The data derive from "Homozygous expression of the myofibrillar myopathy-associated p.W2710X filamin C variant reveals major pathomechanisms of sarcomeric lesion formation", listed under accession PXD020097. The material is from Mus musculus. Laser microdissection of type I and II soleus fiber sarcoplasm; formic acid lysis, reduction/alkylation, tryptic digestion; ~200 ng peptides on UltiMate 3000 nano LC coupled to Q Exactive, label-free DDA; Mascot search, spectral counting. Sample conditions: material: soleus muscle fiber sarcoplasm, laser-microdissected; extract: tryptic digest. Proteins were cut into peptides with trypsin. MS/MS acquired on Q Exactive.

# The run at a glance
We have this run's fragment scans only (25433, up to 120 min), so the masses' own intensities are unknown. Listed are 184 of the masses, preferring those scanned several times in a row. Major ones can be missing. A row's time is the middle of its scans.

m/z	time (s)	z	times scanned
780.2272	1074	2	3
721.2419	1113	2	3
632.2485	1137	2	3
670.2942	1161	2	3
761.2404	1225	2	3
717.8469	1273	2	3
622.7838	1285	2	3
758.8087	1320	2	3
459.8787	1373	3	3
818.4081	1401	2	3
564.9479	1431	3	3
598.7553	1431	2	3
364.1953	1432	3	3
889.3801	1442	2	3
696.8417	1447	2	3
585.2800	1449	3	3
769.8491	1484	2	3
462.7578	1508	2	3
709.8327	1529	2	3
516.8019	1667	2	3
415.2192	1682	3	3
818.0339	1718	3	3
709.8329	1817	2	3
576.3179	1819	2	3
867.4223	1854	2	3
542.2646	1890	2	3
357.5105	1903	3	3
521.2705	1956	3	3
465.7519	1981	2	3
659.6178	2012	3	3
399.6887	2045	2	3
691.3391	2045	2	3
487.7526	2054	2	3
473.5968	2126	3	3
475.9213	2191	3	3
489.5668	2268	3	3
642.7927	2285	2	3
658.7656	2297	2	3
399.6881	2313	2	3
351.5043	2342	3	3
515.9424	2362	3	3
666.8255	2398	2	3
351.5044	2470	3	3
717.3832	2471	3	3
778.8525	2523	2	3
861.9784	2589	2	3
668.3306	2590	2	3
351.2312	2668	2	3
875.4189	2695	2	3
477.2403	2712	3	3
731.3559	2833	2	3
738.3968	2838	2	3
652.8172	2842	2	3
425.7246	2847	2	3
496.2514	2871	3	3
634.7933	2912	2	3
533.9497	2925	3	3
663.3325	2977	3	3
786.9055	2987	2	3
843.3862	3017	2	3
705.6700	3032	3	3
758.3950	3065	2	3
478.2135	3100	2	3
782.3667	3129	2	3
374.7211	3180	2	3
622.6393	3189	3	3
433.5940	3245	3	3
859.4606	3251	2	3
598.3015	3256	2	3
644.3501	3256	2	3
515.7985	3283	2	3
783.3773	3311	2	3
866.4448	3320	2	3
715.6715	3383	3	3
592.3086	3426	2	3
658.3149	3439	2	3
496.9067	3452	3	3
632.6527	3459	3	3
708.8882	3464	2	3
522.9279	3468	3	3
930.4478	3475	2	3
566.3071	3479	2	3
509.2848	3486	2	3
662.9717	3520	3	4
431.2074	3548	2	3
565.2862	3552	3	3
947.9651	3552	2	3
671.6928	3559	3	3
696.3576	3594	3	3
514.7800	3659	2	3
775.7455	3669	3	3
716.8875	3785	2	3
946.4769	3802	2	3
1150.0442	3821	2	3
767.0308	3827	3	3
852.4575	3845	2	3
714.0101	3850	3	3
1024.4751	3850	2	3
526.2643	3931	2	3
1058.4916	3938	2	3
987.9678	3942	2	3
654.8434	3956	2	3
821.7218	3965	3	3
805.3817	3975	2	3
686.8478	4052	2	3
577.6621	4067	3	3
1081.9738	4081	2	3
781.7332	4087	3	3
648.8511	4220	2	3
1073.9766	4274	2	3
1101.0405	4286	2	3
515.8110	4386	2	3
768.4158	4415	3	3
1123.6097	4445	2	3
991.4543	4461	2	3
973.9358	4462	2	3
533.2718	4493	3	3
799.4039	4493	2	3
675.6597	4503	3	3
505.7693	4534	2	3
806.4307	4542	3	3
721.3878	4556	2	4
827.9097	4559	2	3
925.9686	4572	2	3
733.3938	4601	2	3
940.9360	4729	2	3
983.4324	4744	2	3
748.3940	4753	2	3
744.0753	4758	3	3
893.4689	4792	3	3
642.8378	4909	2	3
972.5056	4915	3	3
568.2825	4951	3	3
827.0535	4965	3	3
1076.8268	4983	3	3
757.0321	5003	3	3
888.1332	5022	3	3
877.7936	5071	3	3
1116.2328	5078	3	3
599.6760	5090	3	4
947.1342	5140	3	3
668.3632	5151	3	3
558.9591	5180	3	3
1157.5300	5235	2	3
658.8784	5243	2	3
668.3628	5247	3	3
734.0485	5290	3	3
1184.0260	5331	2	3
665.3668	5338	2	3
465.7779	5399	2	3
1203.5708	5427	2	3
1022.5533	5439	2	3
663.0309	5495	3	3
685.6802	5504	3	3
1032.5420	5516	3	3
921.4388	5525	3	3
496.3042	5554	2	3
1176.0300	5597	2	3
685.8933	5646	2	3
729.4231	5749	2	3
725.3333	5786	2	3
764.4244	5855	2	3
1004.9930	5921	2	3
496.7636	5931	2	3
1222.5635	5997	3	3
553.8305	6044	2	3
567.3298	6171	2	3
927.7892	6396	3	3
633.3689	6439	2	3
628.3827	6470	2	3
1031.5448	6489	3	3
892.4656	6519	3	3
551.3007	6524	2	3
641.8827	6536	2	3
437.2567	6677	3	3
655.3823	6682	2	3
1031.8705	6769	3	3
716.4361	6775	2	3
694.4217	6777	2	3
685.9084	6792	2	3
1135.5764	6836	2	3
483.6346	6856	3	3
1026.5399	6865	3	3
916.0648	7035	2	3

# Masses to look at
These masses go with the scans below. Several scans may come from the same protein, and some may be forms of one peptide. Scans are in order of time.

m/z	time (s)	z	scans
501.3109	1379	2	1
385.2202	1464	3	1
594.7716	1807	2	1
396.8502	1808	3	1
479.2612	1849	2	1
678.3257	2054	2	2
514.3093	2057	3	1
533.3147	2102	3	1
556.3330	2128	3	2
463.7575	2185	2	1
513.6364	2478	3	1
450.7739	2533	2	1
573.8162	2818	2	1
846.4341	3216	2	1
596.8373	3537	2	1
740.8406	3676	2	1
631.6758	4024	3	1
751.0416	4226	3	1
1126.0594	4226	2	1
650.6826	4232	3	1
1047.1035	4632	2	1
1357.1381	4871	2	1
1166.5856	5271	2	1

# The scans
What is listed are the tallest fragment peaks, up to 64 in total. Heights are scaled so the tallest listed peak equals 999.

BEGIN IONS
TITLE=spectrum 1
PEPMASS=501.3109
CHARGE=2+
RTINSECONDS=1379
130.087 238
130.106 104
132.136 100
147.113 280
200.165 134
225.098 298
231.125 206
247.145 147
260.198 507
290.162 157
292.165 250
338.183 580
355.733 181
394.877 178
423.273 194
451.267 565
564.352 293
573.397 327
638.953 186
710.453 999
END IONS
Likeliest peptide: YKHSLIIK, secure, 98%
Source protein: Titin (Ttn, A2ASS6)
Fragment annotation: 130.09 is y_1-NH3, 147.11 is y_1, 225.10 is internal-HS, 260.20 is y_2, 292.17 is b_2, 338.18 is internal-HSL, 355.73 is y_6 2+, 451.27 is internal-HSLI, 573.40 is y_5, 710.45 is y_6

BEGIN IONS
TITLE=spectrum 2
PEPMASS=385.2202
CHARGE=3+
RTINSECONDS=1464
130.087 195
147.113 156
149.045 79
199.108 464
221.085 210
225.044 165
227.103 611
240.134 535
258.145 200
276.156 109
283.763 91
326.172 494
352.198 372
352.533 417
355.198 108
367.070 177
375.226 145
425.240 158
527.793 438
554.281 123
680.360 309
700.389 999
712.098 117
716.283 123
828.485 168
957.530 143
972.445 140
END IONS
Likeliest peptide: VPEKPEVVEK, secure, 99%
Source protein: Titin (Ttn, A2ASS6)
Fragment annotation: 130.09 is y_1-NH3, 147.11 is y_1, 199.11 is internal-PE-CO, 227.10 is internal-PE, 258.15 is y_2-H2O, 276.16 is y_2, 326.17 is b_3, 352.20 is y_9 3+, 352.53 is y_9 3+ isotope, 355.20 is internal-PEK, 375.23 is y_3, 425.24 is internal-PEVV, 527.79 is y_9 2+, 554.28 is internal-PEVVE, 680.36 is b_6, 700.39 is y_6, 828.49 is y_7, 957.53 is y_8

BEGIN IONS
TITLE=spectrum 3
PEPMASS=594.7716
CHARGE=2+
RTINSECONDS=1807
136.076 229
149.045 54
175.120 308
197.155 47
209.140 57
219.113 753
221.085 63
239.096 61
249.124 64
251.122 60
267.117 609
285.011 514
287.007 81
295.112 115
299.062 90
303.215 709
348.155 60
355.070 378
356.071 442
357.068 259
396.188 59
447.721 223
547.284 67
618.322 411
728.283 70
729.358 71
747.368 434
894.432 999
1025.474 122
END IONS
Likeliest peptide: YMFEAEDKR, secure, 99%
Source protein: Titin (Ttn, A2ASS6)
Fragment annotation: 136.08 is imm. Y, 175.12 is y_1, 267.12 is a_2, 295.11 is b_2, 303.22 is y_2, 348.16 is internal-FEA, 447.72 is y_7 2+, 547.28 is y_4, 618.32 is y_5, 729.36 is y_6-H2O, 747.37 is y_6, 894.43 is y_7, 1025.47 is y_8

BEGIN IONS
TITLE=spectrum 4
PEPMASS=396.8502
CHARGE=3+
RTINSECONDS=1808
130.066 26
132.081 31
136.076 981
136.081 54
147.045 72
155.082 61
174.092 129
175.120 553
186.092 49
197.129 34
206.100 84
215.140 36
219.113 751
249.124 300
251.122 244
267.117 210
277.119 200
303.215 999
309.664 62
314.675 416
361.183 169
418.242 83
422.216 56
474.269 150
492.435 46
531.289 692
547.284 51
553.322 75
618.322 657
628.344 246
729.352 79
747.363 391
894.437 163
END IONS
Same neutral mass as scan 3, at another charge and at about the same time. Shared peaks include scan 3's y_1, y_2, y_4, y_5, y_6 and y_7.
Likeliest peptide: YMFEAEDKR, secure, 99%
Source protein: Titin (Ttn, A2ASS6)
Fragment annotation: 136.08 is imm. Y, 175.12 is y_1, 249.12 is internal-FE-CO, 267.12 is a_2, 277.12 is internal-FE, 303.22 is y_2, 309.66 is y_5 2+, 418.24 is y_3, 547.28 is y_4, 618.32 is y_5, 729.35 is y_6-H2O, 747.36 is y_6, 894.44 is y_7

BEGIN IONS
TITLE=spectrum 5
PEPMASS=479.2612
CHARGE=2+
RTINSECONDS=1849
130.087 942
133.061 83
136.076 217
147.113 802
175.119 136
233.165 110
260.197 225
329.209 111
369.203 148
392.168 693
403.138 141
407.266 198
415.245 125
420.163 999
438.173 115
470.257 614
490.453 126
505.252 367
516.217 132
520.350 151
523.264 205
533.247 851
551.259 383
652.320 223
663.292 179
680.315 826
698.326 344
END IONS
Likeliest peptide: EGNHLFLK, secure, 99%
Source protein: Titin (Ttn, A2ASS6)
Fragment annotation: 130.09 is y_1-NH3, 147.11 is y_1, 260.20 is y_2, 329.21 is y_5 2+, 407.27 is y_3, 420.16 is b_4-H2O, 438.17 is b_4, 470.26 is parent-H2O 2+, 520.35 is y_4, 523.26 is a_5, 533.25 is b_5-H2O, 551.26 is b_5, 680.32 is b_6-H2O, 698.33 is b_6

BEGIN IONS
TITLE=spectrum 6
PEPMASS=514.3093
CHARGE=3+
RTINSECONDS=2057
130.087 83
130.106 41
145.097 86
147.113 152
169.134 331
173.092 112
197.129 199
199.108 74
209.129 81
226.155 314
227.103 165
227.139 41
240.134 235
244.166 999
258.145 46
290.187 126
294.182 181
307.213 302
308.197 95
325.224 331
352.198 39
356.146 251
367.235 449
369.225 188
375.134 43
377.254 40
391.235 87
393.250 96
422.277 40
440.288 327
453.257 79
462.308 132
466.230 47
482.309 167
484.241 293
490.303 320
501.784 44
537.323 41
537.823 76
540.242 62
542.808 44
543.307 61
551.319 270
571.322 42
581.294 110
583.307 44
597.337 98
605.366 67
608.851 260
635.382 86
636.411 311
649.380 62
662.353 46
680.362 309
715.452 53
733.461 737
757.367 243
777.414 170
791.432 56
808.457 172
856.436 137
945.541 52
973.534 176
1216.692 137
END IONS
Likeliest peptide: KPVPEEKPPVPVPK, secure, 99%
Source protein: Titin (Ttn, A2ASS6)
Fragment annotation: 130.09 is y_1-NH3, 147.11 is y_1, 169.13 is internal-PV-CO, 197.13 is internal-PV, 199.11 is internal-PE-CO, 209.13 is b_2-NH3, 226.16 is b_2, 227.10 is internal-PE, 227.14 is y_2-NH3, 240.13 is internal-EK-H2O, 244.17 is y_2, 258.15 is internal-EK, 294.18 is internal-PVP, 307.21 is b_3-H2O, 308.20 is b_3-NH3, 325.22 is b_3, 356.15 is internal-PEE, 367.24 is y_7 2+, 391.24 is internal-PPVP, 393.25 is internal-PVPV, 422.28 is b_4, 440.29 is y_4, 453.26 is b_8 2+, 484.24 is internal-PEEK, 490.30 is internal-PPVPV, 501.78 is b_9 2+, 542.81 is b_10-NH3 2+, 551.32 is b_5, 581.29 is internal-PEEKP, 608.85 is y_11 2+, 636.41 is y_6, 649.38 is b_12 2+, 662.35 is b_6-H2O, 680.36 is b_6, 733.46 is y_7, 791.43 is b_7-NH3, 808.46 is b_7, 1216.69 is y_11
Probable second peptide in the scan: TAVC(cam)DIPPR [z=2] - 173.09 is b_2, 369.23 is y_3, 482.31 is y_4, 597.34 is y_5, 757.37 is y_6, 856.44 is y_7

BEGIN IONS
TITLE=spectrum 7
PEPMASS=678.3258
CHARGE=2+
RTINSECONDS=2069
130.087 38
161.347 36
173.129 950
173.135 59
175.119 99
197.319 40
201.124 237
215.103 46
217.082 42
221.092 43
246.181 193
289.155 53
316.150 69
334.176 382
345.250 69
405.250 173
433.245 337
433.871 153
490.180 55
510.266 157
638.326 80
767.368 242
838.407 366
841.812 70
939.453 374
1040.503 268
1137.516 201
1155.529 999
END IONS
Likeliest peptide: TVDTTAEQTSFR, secure, 99%
Source protein: Titin (Ttn, A2ASS6)
Fragment annotation: 173.13 is a_2, 175.12 is y_1, 201.12 is b_2, 215.10 is internal-VD, 217.08 is internal-DT, 316.15 is b_3, 510.27 is y_4, 638.33 is y_5, 767.37 is y_6, 838.41 is y_7, 939.45 is y_8, 1040.50 is y_9, 1137.52 is y_10-H2O, 1155.53 is y_10

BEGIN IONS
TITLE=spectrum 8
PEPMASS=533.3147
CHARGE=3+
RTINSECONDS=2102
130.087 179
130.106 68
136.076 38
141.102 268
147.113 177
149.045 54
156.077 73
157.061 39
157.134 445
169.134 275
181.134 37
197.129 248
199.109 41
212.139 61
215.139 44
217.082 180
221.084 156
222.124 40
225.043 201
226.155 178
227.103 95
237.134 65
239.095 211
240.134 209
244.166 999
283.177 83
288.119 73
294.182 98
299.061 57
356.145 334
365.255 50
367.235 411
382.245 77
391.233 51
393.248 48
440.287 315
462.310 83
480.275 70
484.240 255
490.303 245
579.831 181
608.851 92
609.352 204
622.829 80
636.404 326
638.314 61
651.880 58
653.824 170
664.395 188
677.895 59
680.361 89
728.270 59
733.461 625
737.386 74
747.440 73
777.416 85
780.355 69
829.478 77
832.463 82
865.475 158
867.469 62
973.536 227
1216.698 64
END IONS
Likeliest peptide: (cam)-KPVPEEKPPVPVPK, uncertain, 45%; or K(cam)PVPEEKPPVPVPK, outside chance, 20%; or something else, outside chance, 35%
Same sequence; the site is what is uncertain.
Source protein: Titin (Ttn, A2ASS6), if the peptide is right
Fragment annotation, assuming the first: 130.09 is y_1-NH3, 147.11 is y_1, 226.16 is y_2-H2O, 244.17 is y_2, 283.18 is b_2, 294.18 is internal-PVP, 356.15 is internal-PEE, 367.24 is y_7 2+, 382.25 is b_3, 391.23 is internal-PPVP, 393.25 is internal-PVPV, 440.29 is y_4, 484.24 is internal-PEEK, 490.30 is internal-PPVPV, 579.83 is b_10 2+, 608.85 is y_11 2+, 636.40 is y_6, 677.90 is b_12 2+, 680.36 is internal-PVPEEK, 733.46 is y_7, 737.39 is b_6, 865.48 is b_7, 1216.70 is y_11

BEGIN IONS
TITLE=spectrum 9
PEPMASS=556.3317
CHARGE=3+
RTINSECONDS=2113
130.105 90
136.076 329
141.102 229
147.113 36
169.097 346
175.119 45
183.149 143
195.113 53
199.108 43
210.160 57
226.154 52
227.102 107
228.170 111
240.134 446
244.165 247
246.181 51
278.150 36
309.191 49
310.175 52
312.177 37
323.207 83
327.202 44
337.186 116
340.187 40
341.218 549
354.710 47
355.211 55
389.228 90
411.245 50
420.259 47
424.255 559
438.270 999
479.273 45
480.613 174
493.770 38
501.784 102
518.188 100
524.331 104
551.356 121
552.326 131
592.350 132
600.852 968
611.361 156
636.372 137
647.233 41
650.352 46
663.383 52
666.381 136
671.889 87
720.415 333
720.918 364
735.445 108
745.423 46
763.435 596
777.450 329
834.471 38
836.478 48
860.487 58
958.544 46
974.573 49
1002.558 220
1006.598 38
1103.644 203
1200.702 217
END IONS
Likeliest peptide: KVPAAPPTKPEIPPPK, probable, 90%
Source protein: Titin (Ttn, A2ASS6)
Fragment annotation: 141.10 is internal-PA-CO, 147.11 is y_1, 169.10 is internal-PA, 195.11 is internal-PP, 199.11 is internal-PT, 210.16 is b_2-H2O, 226.15 is y_2-H2O, 227.10 is internal-PE, 228.17 is b_2, 240.13 is internal-PAA, 244.17 is y_2, 309.19 is internal-PTK-H2O, 323.21 is y_3-H2O, 327.20 is internal-PTK, 337.19 is internal-PAAP, 340.19 is internal-PEI, 341.22 is y_3, 389.23 is y_7 2+, 420.26 is y_4-H2O, 424.26 is internal-PPTK, 438.27 is y_4, 480.61 is y_14 3+, 551.36 is y_5, 552.33 is y_10 2+, 600.85 is y_11 2+, 636.37 is y_12 2+, 650.35 is internal-PPTKPE, 666.38 is internal-PTKPEI, 671.89 is y_13 2+, 720.42 is y_14 2+, 720.92 is y_14 2+ isotope, 745.42 is b_8-NH3, 777.45 is y_7, 1006.60 is y_9, 1103.64 is y_10, 1200.70 is y_11

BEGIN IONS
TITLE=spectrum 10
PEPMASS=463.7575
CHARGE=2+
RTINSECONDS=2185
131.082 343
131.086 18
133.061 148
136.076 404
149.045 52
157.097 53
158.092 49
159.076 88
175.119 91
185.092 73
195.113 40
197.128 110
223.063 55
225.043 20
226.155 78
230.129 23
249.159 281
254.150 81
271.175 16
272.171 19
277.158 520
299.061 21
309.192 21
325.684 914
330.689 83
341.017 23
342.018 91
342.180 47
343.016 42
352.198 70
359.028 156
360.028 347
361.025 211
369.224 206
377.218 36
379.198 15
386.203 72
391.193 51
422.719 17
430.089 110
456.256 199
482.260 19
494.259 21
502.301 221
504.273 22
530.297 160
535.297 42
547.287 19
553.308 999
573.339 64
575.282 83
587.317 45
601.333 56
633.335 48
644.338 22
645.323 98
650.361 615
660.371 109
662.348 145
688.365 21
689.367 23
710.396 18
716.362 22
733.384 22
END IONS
Likeliest peptide: LYPPSPPR, secure, 99%
Source protein: Titin (Ttn, A2ASS6)
Fragment annotation: 136.08 is imm. Y, 157.10 is internal-PS-CO, 158.09 is y_1-NH3, 175.12 is y_1, 185.09 is internal-PS, 195.11 is internal-PP, 249.16 is a_2, 272.17 is y_2, 277.16 is b_2, 325.68 is y_6 2+, 352.20 is y_3-NH3, 369.22 is y_3, 379.20 is internal-PPSP, 456.26 is y_4, 535.30 is y_5-H2O, 553.31 is y_5, 633.34 is y_6-NH3, 650.36 is y_6

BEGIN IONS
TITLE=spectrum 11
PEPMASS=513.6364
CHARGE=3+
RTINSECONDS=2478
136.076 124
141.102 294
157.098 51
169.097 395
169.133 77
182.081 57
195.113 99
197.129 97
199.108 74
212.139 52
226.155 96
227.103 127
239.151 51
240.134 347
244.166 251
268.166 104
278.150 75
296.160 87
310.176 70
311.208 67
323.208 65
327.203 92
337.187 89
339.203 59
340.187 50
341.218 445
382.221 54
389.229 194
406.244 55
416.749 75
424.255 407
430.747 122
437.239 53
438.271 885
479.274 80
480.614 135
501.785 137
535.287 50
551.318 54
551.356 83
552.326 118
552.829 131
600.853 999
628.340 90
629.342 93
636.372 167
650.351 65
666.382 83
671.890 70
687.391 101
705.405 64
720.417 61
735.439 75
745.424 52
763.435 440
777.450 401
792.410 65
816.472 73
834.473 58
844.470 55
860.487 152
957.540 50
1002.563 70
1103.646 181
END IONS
Relative to scan 9, this peptide measures about 128.09 Da lighter. Recurring here: that scan's y_7 2+, y_10, y_10 2+, y_11 2+, y_12 2+, y_13 2+, y_14 2+ and y_14 3+.
Likeliest peptide: VPAAPPTKPEIPPPK, secure, 99%
Source protein: Titin (Ttn, A2ASS6)
Fragment annotation: 141.10 is internal-PA-CO, 169.10 is internal-PA, 169.13 is a_2, 195.11 is internal-PP, 197.13 is b_2, 199.11 is internal-PT, 226.16 is y_2-H2O, 227.10 is internal-PE, 240.13 is internal-PAA, 244.17 is y_2, 268.17 is b_3, 278.15 is internal-PPT-H2O, 296.16 is internal-PPT, 311.21 is a_4, 323.21 is y_3-H2O, 327.20 is internal-PTK, 337.19 is internal-PAAP, 339.20 is b_4, 340.19 is internal-PEI, 341.22 is y_3, 389.23 is y_7 2+, 424.26 is internal-PPTK, 437.24 is internal-PEIP, 438.27 is y_4, 480.61 is y_14 3+, 535.29 is internal-PAAPPT, 551.32 is b_11 2+, 551.36 is y_5, 552.33 is y_10 2+, 552.83 is y_10 2+ isotope, 600.85 is y_11 2+, 636.37 is y_12 2+, 650.35 is internal-PPTKPE, 666.38 is internal-PTKPEI, 671.89 is y_13 2+, 720.42 is y_14 2+, 745.42 is b_8-NH3, 777.45 is y_7, 1103.65 is y_10

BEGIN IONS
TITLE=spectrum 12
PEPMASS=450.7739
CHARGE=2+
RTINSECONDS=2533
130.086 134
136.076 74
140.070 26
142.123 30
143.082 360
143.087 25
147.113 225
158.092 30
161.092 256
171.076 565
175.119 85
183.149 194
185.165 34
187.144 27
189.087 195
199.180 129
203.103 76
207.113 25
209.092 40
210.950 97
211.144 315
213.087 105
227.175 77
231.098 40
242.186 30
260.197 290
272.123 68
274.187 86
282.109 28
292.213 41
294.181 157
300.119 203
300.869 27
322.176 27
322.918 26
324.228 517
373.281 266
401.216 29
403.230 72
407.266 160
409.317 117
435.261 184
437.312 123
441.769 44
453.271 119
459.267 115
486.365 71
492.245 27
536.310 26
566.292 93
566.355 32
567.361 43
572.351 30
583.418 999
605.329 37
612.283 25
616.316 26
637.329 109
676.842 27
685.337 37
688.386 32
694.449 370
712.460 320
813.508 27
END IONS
Likeliest peptide: STEPILIK, secure, 99%
Source protein: Titin (Ttn, A2ASS6)
Fragment annotation: 130.09 is y_1-NH3, 147.11 is y_1, 161.09 is a_2, 171.08 is b_2-H2O, 183.15 is internal-PI-CO, 189.09 is b_2, 199.18 is internal-IL-CO, 203.10 is internal-TE-CO, 211.14 is internal-PI, 213.09 is internal-TE-H2O, 227.18 is internal-IL, 231.10 is internal-TE, 242.19 is y_2-H2O, 260.20 is y_2, 292.21 is y_5 2+, 300.12 is b_3-H2O, 324.23 is internal-PIL, 373.28 is y_3, 437.31 is internal-PILI, 441.77 is parent-H2O 2+, 453.27 is internal-EPIL, 486.37 is y_4, 583.42 is y_5, 694.45 is y_6-H2O, 712.46 is y_6, 813.51 is y_7

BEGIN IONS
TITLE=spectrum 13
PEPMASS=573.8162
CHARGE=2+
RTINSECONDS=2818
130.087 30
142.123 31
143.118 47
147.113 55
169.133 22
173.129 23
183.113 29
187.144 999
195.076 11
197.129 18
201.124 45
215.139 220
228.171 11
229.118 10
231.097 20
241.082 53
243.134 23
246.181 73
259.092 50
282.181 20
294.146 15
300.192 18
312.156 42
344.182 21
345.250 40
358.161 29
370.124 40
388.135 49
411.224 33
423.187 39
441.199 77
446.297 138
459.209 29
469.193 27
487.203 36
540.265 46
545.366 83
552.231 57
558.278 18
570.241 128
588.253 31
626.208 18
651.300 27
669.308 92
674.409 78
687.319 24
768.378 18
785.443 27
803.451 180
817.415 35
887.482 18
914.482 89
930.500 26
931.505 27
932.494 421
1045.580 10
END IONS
Likeliest peptide: TLEEEVTVVK, secure, 99%
Source protein: Titin (Ttn, A2ASS6)
Fragment annotation: 130.09 is y_1-NH3, 147.11 is y_1, 173.13 is internal-VT-CO, 183.11 is internal-VT-H2O, 187.14 is a_2, 197.13 is b_2-H2O, 201.12 is internal-VT, 215.14 is b_2, 228.17 is y_2-H2O, 229.12 is internal-EV, 231.10 is internal-EE-CO, 241.08 is internal-EE-H2O, 243.13 is internal-LE, 246.18 is y_2, 259.09 is internal-EE, 282.18 is internal-VTV-H2O, 300.19 is internal-VTV, 344.18 is b_3, 345.25 is y_3, 358.16 is internal-EEV, 370.12 is internal-EEE-H2O, 388.14 is internal-EEE, 446.30 is y_4, 459.21 is internal-EEVT, 487.20 is internal-EEEV, 545.37 is y_5, 674.41 is y_6, 785.44 is y_7-H2O, 803.45 is y_7, 914.48 is y_8-H2O, 932.49 is y_8, 1045.58 is y_9

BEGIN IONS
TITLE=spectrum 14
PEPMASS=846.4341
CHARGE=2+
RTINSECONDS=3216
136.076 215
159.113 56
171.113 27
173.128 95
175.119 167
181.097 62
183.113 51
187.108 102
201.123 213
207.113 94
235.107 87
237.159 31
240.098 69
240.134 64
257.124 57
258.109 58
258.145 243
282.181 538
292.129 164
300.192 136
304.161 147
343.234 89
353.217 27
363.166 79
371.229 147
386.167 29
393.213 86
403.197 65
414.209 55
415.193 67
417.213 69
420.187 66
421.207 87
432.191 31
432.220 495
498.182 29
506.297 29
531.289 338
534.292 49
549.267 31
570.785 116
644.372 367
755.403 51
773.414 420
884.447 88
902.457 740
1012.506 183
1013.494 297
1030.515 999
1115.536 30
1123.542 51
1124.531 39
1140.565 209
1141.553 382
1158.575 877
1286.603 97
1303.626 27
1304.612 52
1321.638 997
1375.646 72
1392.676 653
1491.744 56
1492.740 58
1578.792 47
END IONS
Likeliest peptide: ISVAYQQEELVQER, secure, 99%
Source protein: Titin (Ttn, A2ASS6)
Fragment annotation: 136.08 is imm. Y, 159.11 is internal-SV-CO, 171.11 is internal-VA, 173.13 is a_2, 175.12 is y_1, 183.11 is b_2-H2O, 187.11 is internal-SV, 201.12 is b_2, 207.11 is internal-AY-CO, 235.11 is internal-AY, 240.10 is internal-QE-H2O, 240.13 is internal-SVA-H2O, 257.12 is internal-QQ, 258.11 is internal-QE, 258.15 is internal-SVA, 282.18 is b_3-H2O, 292.13 is internal-YQ, 300.19 is b_3, 304.16 is y_2, 343.23 is a_4, 353.22 is b_4-H2O, 363.17 is internal-AYQ, 371.23 is b_4, 386.17 is internal-QQE, 414.21 is y_3-H2O, 415.19 is y_3-NH3, 420.19 is internal-YQQ, 421.21 is internal-SVAY, 432.22 is y_3, 506.30 is a_5, 531.29 is y_4, 534.29 is b_5, 570.79 is y_9-H2O 2+, 644.37 is y_5, 755.40 is y_6-H2O, 773.41 is y_6, 884.45 is y_7-H2O, 902.46 is y_7, 1012.51 is y_8-H2O, 1013.49 is y_8-NH3, 1030.52 is y_8, 1140.57 is y_9-H2O, 1141.55 is y_9-NH3, 1158.58 is y_9, 1303.63 is y_10-H2O, 1304.61 is y_10-NH3, 1321.64 is y_10, 1375.65 is y_11-NH3, 1392.68 is y_11, 1491.74 is y_12, 1492.74 is y_12 isotope

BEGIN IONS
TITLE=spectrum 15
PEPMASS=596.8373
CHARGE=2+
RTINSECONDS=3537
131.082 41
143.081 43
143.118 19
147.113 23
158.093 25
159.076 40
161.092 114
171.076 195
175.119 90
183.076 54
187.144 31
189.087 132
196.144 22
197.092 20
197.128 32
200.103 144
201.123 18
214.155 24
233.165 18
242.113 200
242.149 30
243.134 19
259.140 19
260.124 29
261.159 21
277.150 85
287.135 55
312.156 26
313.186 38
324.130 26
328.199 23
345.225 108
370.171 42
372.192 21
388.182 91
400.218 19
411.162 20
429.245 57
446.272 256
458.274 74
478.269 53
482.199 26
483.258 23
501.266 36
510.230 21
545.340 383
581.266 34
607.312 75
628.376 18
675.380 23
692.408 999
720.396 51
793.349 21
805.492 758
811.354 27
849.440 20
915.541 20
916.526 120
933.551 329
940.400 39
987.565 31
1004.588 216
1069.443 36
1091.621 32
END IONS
Likeliest peptide: TSAQLFVTGIR, secure, 99%
Source protein: Titin (Ttn, A2ASS6)
Fragment annotation: 158.09 is y_1-NH3, 161.09 is a_2, 171.08 is b_2-H2O, 175.12 is y_1, 189.09 is b_2, 200.10 is internal-AQ, 201.12 is internal-VT, 214.16 is internal-QL-CO, 233.17 is internal-LF-CO, 242.11 is b_3-H2O, 242.15 is internal-QL, 260.12 is b_3, 261.16 is internal-LF, 287.14 is internal-SAQ, 313.19 is internal-AQL, 328.20 is y_3-NH3, 345.23 is y_3, 370.17 is b_4-H2O, 388.18 is b_4, 400.22 is internal-SAQL, 429.25 is y_4-NH3, 446.27 is y_4, 458.27 is y_8-H2O 2+, 483.26 is b_5-H2O, 501.27 is b_5, 545.34 is y_5, 675.38 is y_6-NH3, 692.41 is y_6, 805.49 is y_7, 915.54 is y_8-H2O, 916.53 is y_8-NH3, 933.55 is y_8, 987.57 is y_9-NH3, 1004.59 is y_9, 1091.62 is y_10
Probable second peptide in the scan: ASGEHVTEEEIESLMK [z=3] - 147.11 is y_1, 159.08 is b_2, 478.27 is y_4, 482.20 is b_5, 581.27 is b_6, 607.31 is y_5, 720.40 is y_6, 811.35 is b_8, 849.44 is y_7, 940.40 is b_9, 1069.44 is b_10

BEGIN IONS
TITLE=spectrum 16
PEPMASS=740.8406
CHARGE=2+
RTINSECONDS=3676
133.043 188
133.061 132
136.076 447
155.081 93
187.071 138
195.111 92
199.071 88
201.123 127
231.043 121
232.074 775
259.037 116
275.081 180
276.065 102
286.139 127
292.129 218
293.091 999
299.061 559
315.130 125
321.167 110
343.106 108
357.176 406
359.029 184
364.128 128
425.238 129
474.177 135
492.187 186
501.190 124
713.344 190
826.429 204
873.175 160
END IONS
Likeliest peptide: LDQAGEVLYQAC(cam)N, secure, 99%
Source protein: Titin (Ttn, A2ASS6)
Fragment annotation: 133.04 is imm. C(cam), 133.06 is y_1, 136.08 is imm. Y, 187.07 is internal-GE, 201.12 is a_2, 232.07 is internal-AC(cam), 275.08 is y_2-H2O, 276.07 is y_2-NH3, 286.14 is internal-GEV, 292.13 is internal-YQ, 293.09 is y_2, 315.13 is internal-DQA, 357.18 is b_3, 364.13 is y_3, 474.18 is y_4-H2O, 492.19 is y_4, 713.34 is b_7, 826.43 is b_8

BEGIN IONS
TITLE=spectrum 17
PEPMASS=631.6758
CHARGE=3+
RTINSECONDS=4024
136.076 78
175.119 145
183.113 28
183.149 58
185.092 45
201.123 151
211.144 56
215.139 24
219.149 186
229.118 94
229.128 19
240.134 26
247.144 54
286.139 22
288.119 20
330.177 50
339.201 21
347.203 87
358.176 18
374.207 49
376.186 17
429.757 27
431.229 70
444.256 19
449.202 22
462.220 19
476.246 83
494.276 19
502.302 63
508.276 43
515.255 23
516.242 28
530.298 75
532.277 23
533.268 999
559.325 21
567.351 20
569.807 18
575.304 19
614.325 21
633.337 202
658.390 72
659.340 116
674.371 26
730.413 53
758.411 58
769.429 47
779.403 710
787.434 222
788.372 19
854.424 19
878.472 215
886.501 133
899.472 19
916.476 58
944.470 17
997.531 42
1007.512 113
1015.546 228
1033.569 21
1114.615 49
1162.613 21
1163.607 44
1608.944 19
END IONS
Likeliest peptide: VEKPLYGVEVFVGETAR, secure, 99%
Source protein: Titin (Ttn, A2ASS6)
Fragment annotation: 136.08 is imm. Y, 175.12 is y_1, 183.15 is internal-PL-CO, 201.12 is a_2, 211.14 is internal-PL, 219.15 is internal-VF-CO, 229.12 is b_2, 229.13 is y_2-NH3, 247.14 is internal-VF, 286.14 is internal-GVE, 288.12 is internal-GET, 330.18 is y_3-NH3, 339.20 is b_3-H2O, 347.20 is y_3, 358.18 is internal-EVF-H2O, 374.21 is internal-PLY, 376.19 is internal-EVF, 431.23 is y_8-NH3 2+, 449.20 is internal-YGVE, 476.25 is y_4, 502.30 is internal-KPLY, 508.28 is b_9 2+, 515.26 is y_5-H2O, 516.24 is y_5-NH3, 530.30 is internal-PLYGV, 533.27 is y_5, 567.35 is b_5, 614.33 is y_6-H2O, 659.34 is internal-PLYGVE, 730.41 is b_6, 769.43 is b_7-H2O, 779.40 is y_7, 787.43 is b_7, 878.47 is y_8, 886.50 is b_8, 997.53 is b_9-H2O, 1007.51 is y_9, 1015.55 is b_9, 1114.62 is b_10, 1163.61 is y_11

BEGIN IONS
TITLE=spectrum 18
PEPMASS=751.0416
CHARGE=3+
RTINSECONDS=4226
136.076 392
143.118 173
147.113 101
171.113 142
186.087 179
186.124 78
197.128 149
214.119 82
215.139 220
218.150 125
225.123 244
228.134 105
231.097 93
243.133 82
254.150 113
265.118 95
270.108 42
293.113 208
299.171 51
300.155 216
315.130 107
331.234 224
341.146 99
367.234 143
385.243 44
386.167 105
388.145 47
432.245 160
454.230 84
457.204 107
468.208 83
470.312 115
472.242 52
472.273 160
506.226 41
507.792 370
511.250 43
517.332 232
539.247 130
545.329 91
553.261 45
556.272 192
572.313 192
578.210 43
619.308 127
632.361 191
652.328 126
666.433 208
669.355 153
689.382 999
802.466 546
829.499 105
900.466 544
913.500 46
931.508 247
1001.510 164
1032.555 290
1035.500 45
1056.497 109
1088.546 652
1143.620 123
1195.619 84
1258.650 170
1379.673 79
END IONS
Likeliest peptide: VAAENAIGQSDYTEIGDSVLAK, secure, 99%
Source protein: Titin (Ttn, A2ASS6)
Fragment annotation: 136.08 is imm. Y, 143.12 is a_2, 147.11 is y_1, 171.11 is b_2, 186.09 is internal-NA, 215.14 is internal-EI-CO, 218.15 is y_2, 225.12 is internal-EI-H2O, 231.10 is internal-TE, 243.13 is internal-EI, 265.12 is internal-YT, 299.17 is internal-NAI, 300.16 is internal-EIG, 315.13 is internal-AEN, 331.23 is y_3, 386.17 is internal-AAEN, 388.15 is internal-GQSD, 468.21 is b_5-NH3, 517.33 is y_5, 539.25 is b_6-NH3, 556.27 is b_6, 632.36 is y_6, 652.33 is b_7-NH3, 669.36 is b_7, 689.38 is y_7, 802.47 is y_8, 913.50 is y_9-H2O, 931.51 is y_9, 1032.56 is y_10, 1056.50 is b_11, 1195.62 is y_11, 1379.67 is y_13-H2O

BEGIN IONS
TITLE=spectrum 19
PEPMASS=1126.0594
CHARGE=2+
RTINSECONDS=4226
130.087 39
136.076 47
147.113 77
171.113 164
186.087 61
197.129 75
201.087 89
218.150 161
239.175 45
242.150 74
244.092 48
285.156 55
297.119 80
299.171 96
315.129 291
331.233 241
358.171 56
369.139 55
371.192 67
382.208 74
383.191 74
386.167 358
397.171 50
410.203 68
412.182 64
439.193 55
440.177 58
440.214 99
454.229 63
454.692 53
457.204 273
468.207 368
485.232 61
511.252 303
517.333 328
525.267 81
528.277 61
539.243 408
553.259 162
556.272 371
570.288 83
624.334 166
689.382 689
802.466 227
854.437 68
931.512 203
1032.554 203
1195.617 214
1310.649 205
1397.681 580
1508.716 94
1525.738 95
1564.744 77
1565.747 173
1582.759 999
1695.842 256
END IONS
Same neutral mass as scan 18, at another charge and at about the same time. Shared peaks include that scan's y_2, y_3, y_5, y_7, y_8, y_9, y_10 and y_11.
Likeliest peptide: VAAENAIGQSDYTEIGDSVLAK, secure, 99%
Source protein: Titin (Ttn, A2ASS6)
Fragment annotation: 130.09 is y_1-NH3, 136.08 is imm. Y, 147.11 is y_1, 171.11 is b_2, 186.09 is internal-NA, 201.09 is internal-AE, 218.15 is y_2, 242.15 is b_3, 244.09 is internal-EN, 297.12 is internal-AEN-H2O, 299.17 is internal-NAI, 315.13 is internal-AEN, 331.23 is y_3, 371.19 is b_4, 386.17 is internal-AAEN, 468.21 is b_5-NH3, 485.23 is b_5, 517.33 is y_5, 528.28 is a_6, 539.24 is b_6-NH3, 556.27 is b_6, 689.38 is y_7, 802.47 is y_8, 854.44 is b_9, 931.51 is y_9, 1032.55 is y_10, 1195.62 is y_11, 1310.65 is y_12, 1397.68 is y_13, 1508.72 is y_14-NH3, 1525.74 is y_14, 1564.74 is y_15-H2O, 1582.76 is y_15, 1695.84 is y_16

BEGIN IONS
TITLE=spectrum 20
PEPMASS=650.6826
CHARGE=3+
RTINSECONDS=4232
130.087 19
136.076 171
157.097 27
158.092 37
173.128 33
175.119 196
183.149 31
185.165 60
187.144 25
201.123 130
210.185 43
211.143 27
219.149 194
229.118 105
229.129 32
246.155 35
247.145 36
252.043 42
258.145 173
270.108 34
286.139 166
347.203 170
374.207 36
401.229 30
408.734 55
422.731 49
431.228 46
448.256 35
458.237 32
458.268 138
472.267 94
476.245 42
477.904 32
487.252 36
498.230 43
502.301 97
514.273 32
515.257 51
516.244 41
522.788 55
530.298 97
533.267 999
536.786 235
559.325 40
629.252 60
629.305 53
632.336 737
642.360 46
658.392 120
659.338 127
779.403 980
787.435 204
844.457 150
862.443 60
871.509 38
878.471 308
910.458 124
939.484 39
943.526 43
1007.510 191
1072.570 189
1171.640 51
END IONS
Relative to scan 17, this peptide measures about 57.02 Da heavier. The peaks in common include that scan's y_1, y_3, y_4, y_5, y_7, y_8 and y_9. Shifted by that mass: scan 17's b_2 to 286.14, b_6 to 787.44, b_7 to 844.46, b_8 to 943.53, b_9 to 1072.57.
Likeliest peptide: (cam)-VEKPLYGVEVFVGETAR, favoured, 75%; or something else, outside chance, 25%
Source protein: Titin (Ttn, A2ASS6), if the peptide is right
Fragment annotation: 136.08 is imm. Y, 157.10 is b_1, 158.09 is y_1-NH3, 175.12 is y_1, 183.15 is internal-PL-CO, 201.12 is internal-VE-CO, 211.14 is internal-PL, 229.12 is internal-VE, 229.13 is y_2-NH3, 246.16 is y_2, 247.15 is b_4-H2O 2+, 258.15 is a_2, 286.14 is b_2, 347.20 is y_3, 374.21 is internal-PLY, 422.73 is b_7 2+, 431.23 is y_8-NH3 2+, 458.24 is y_4-H2O, 472.27 is b_8 2+, 476.25 is y_4, 502.30 is internal-KPLY, 515.26 is y_5-H2O, 516.24 is y_5-NH3, 530.30 is internal-PLYGV, 533.27 is y_5, 536.79 is b_9 2+, 632.34 is y_6, 659.34 is internal-PLYGVE, 779.40 is y_7, 787.44 is b_6, 844.46 is b_7, 878.47 is y_8, 943.53 is b_8, 1007.51 is y_9, 1072.57 is b_9, 1171.64 is b_10

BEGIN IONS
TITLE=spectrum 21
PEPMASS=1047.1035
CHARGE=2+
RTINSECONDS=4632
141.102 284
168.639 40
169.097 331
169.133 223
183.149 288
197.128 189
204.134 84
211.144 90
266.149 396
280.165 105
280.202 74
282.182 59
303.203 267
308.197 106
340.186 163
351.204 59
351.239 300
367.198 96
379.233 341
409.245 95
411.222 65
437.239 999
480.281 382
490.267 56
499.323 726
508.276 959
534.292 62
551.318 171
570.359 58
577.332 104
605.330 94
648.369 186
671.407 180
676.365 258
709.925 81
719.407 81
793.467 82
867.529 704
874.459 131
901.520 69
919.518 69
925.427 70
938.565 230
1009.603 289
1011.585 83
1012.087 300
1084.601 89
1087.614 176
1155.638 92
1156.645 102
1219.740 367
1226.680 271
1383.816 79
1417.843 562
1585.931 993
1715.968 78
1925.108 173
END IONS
Likeliest peptide: APPIEPAPTPIAAPVTAPVVGK, secure, 99%
Source protein: Titin (Ttn, A2ASS6)
Fragment annotation: 141.10 is a_2, 169.10 is b_2, 169.13 is internal-PV-CO, 183.15 is internal-PI-CO, 197.13 is internal-PV, 204.13 is y_2, 211.14 is internal-PI, 266.15 is b_3, 282.18 is internal-PIA, 303.20 is y_3, 308.20 is internal-PPI, 340.19 is internal-PIE, 351.24 is a_4, 367.20 is internal-PAPT, 379.23 is b_4, 409.25 is internal-PTPI, 411.22 is internal-IEPA, 437.24 is internal-PPIE, 480.28 is a_5, 490.27 is b_5-H2O, 499.32 is y_5, 508.28 is b_5, 534.29 is internal-PPIEP, 551.32 is internal-PTPIAA, 570.36 is y_6, 577.33 is a_6, 605.33 is b_6, 648.37 is a_7, 671.41 is y_7, 676.37 is b_7, 793.47 is y_17 2+, 867.53 is y_9, 874.46 is b_9, 938.57 is y_10, 1009.60 is y_11, 1011.59 is y_21 2+, 1084.60 is b_11, 1155.64 is b_12, 1156.65 is b_12 isotope, 1219.74 is y_13, 1226.68 is b_13, 1417.84 is y_15, 1585.93 is y_17, 1925.11 is y_20

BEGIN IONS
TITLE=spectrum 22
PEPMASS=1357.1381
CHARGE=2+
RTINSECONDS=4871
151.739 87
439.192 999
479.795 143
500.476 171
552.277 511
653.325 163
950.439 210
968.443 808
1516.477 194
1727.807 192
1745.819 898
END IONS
Likeliest peptide: DSVHLTWEPPDDDGGSPLTGYVVEK, uncertain, 60%; or something else, uncertain, 40%
Source protein: Titin (Ttn, A2ASS6), if the peptide is right
Fragment annotation: 439.19 is b_4, 552.28 is b_5, 653.33 is b_6, 950.44 is b_8-H2O, 968.44 is b_8, 1727.81 is y_17-H2O, 1745.82 is y_17

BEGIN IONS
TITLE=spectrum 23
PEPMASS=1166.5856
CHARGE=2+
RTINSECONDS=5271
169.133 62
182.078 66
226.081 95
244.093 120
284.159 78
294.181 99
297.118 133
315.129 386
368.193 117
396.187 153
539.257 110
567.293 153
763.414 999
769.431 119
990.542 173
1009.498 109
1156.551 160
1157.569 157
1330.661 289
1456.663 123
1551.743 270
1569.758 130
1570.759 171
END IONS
Likeliest peptide: ENAVFTVELSHDNIPVSWFK, probable, 90%
Source protein: Titin (Ttn, A2ASS6)
Fragment annotation: 226.08 is b_2-H2O, 244.09 is b_2, 284.16 is internal-PVS, 294.18 is y_2, 297.12 is b_3-H2O, 315.13 is b_3, 396.19 is b_4-H2O, 567.29 is y_4, 763.41 is y_6, 990.54 is y_8, 1157.57 is parent-H2O 2+, 1456.66 is b_13, 1551.74 is b_14-H2O, 1569.76 is b_14, 1570.76 is b_14 isotope

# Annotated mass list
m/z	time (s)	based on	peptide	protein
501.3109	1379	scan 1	YKHSLIIK	Ttn
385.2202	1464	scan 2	VPEKPEVVEK	Ttn
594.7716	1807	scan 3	YMFEAEDKR	Ttn
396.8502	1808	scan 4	YMFEAEDKR	Ttn
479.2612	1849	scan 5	EGNHLFLK	Ttn
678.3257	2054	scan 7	TVDTTAEQTSFR	Ttn
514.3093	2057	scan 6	KPVPEEKPPVPVPK	Ttn
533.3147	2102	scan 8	(cam)-KPVPEEKPPVPVPK (only a guess)	Ttn, if the peptide is right
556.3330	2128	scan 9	KVPAAPPTKPEIPPPK	Ttn
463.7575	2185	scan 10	LYPPSPPR	Ttn
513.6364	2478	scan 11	VPAAPPTKPEIPPPK	Ttn
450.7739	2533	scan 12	STEPILIK	Ttn
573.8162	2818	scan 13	TLEEEVTVVK	Ttn
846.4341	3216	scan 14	ISVAYQQEELVQER	Ttn
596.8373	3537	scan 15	TSAQLFVTGIR	Ttn
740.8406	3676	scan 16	LDQAGEVLYQAC(cam)N	Ttn
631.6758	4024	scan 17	VEKPLYGVEVFVGETAR	Ttn
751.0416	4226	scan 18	VAAENAIGQSDYTEIGDSVLAK	Ttn
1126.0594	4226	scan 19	VAAENAIGQSDYTEIGDSVLAK	Ttn
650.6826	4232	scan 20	(cam)-VEKPLYGVEVFVGETAR (uncertain)	Ttn, if the peptide is right
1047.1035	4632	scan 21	APPIEPAPTPIAAPVTAPVVGK	Ttn
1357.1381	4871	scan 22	DSVHLTWEPPDDDGGSPLTGYVVEK (uncertain)	Ttn, if the peptide is right
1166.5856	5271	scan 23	ENAVFTVELSHDNIPVSWFK	Ttn

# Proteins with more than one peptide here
- Scans 1, 2, 3, 4, 5, 6, 7, 9, 10, 11, 12, 13, 14, 15, 16, 17, 18, 19, 21 and 23: 18 peptides of Titin (Ttn, A2ASS6). These scans cover residues 10914-10927, 11285-11298, 11884-11899, 12699-12708, 12824-12845, 13006-13015, 13147-13154, 13249-13261, 13352-13362, 13542-13558, 13698-13706, 13733-13752, 14575-14582, 14833-14844, 15760-15767, 15870-15877 and 15946-15967 of its 35213 residues. Scans 8, 20 and 22 may belong here too.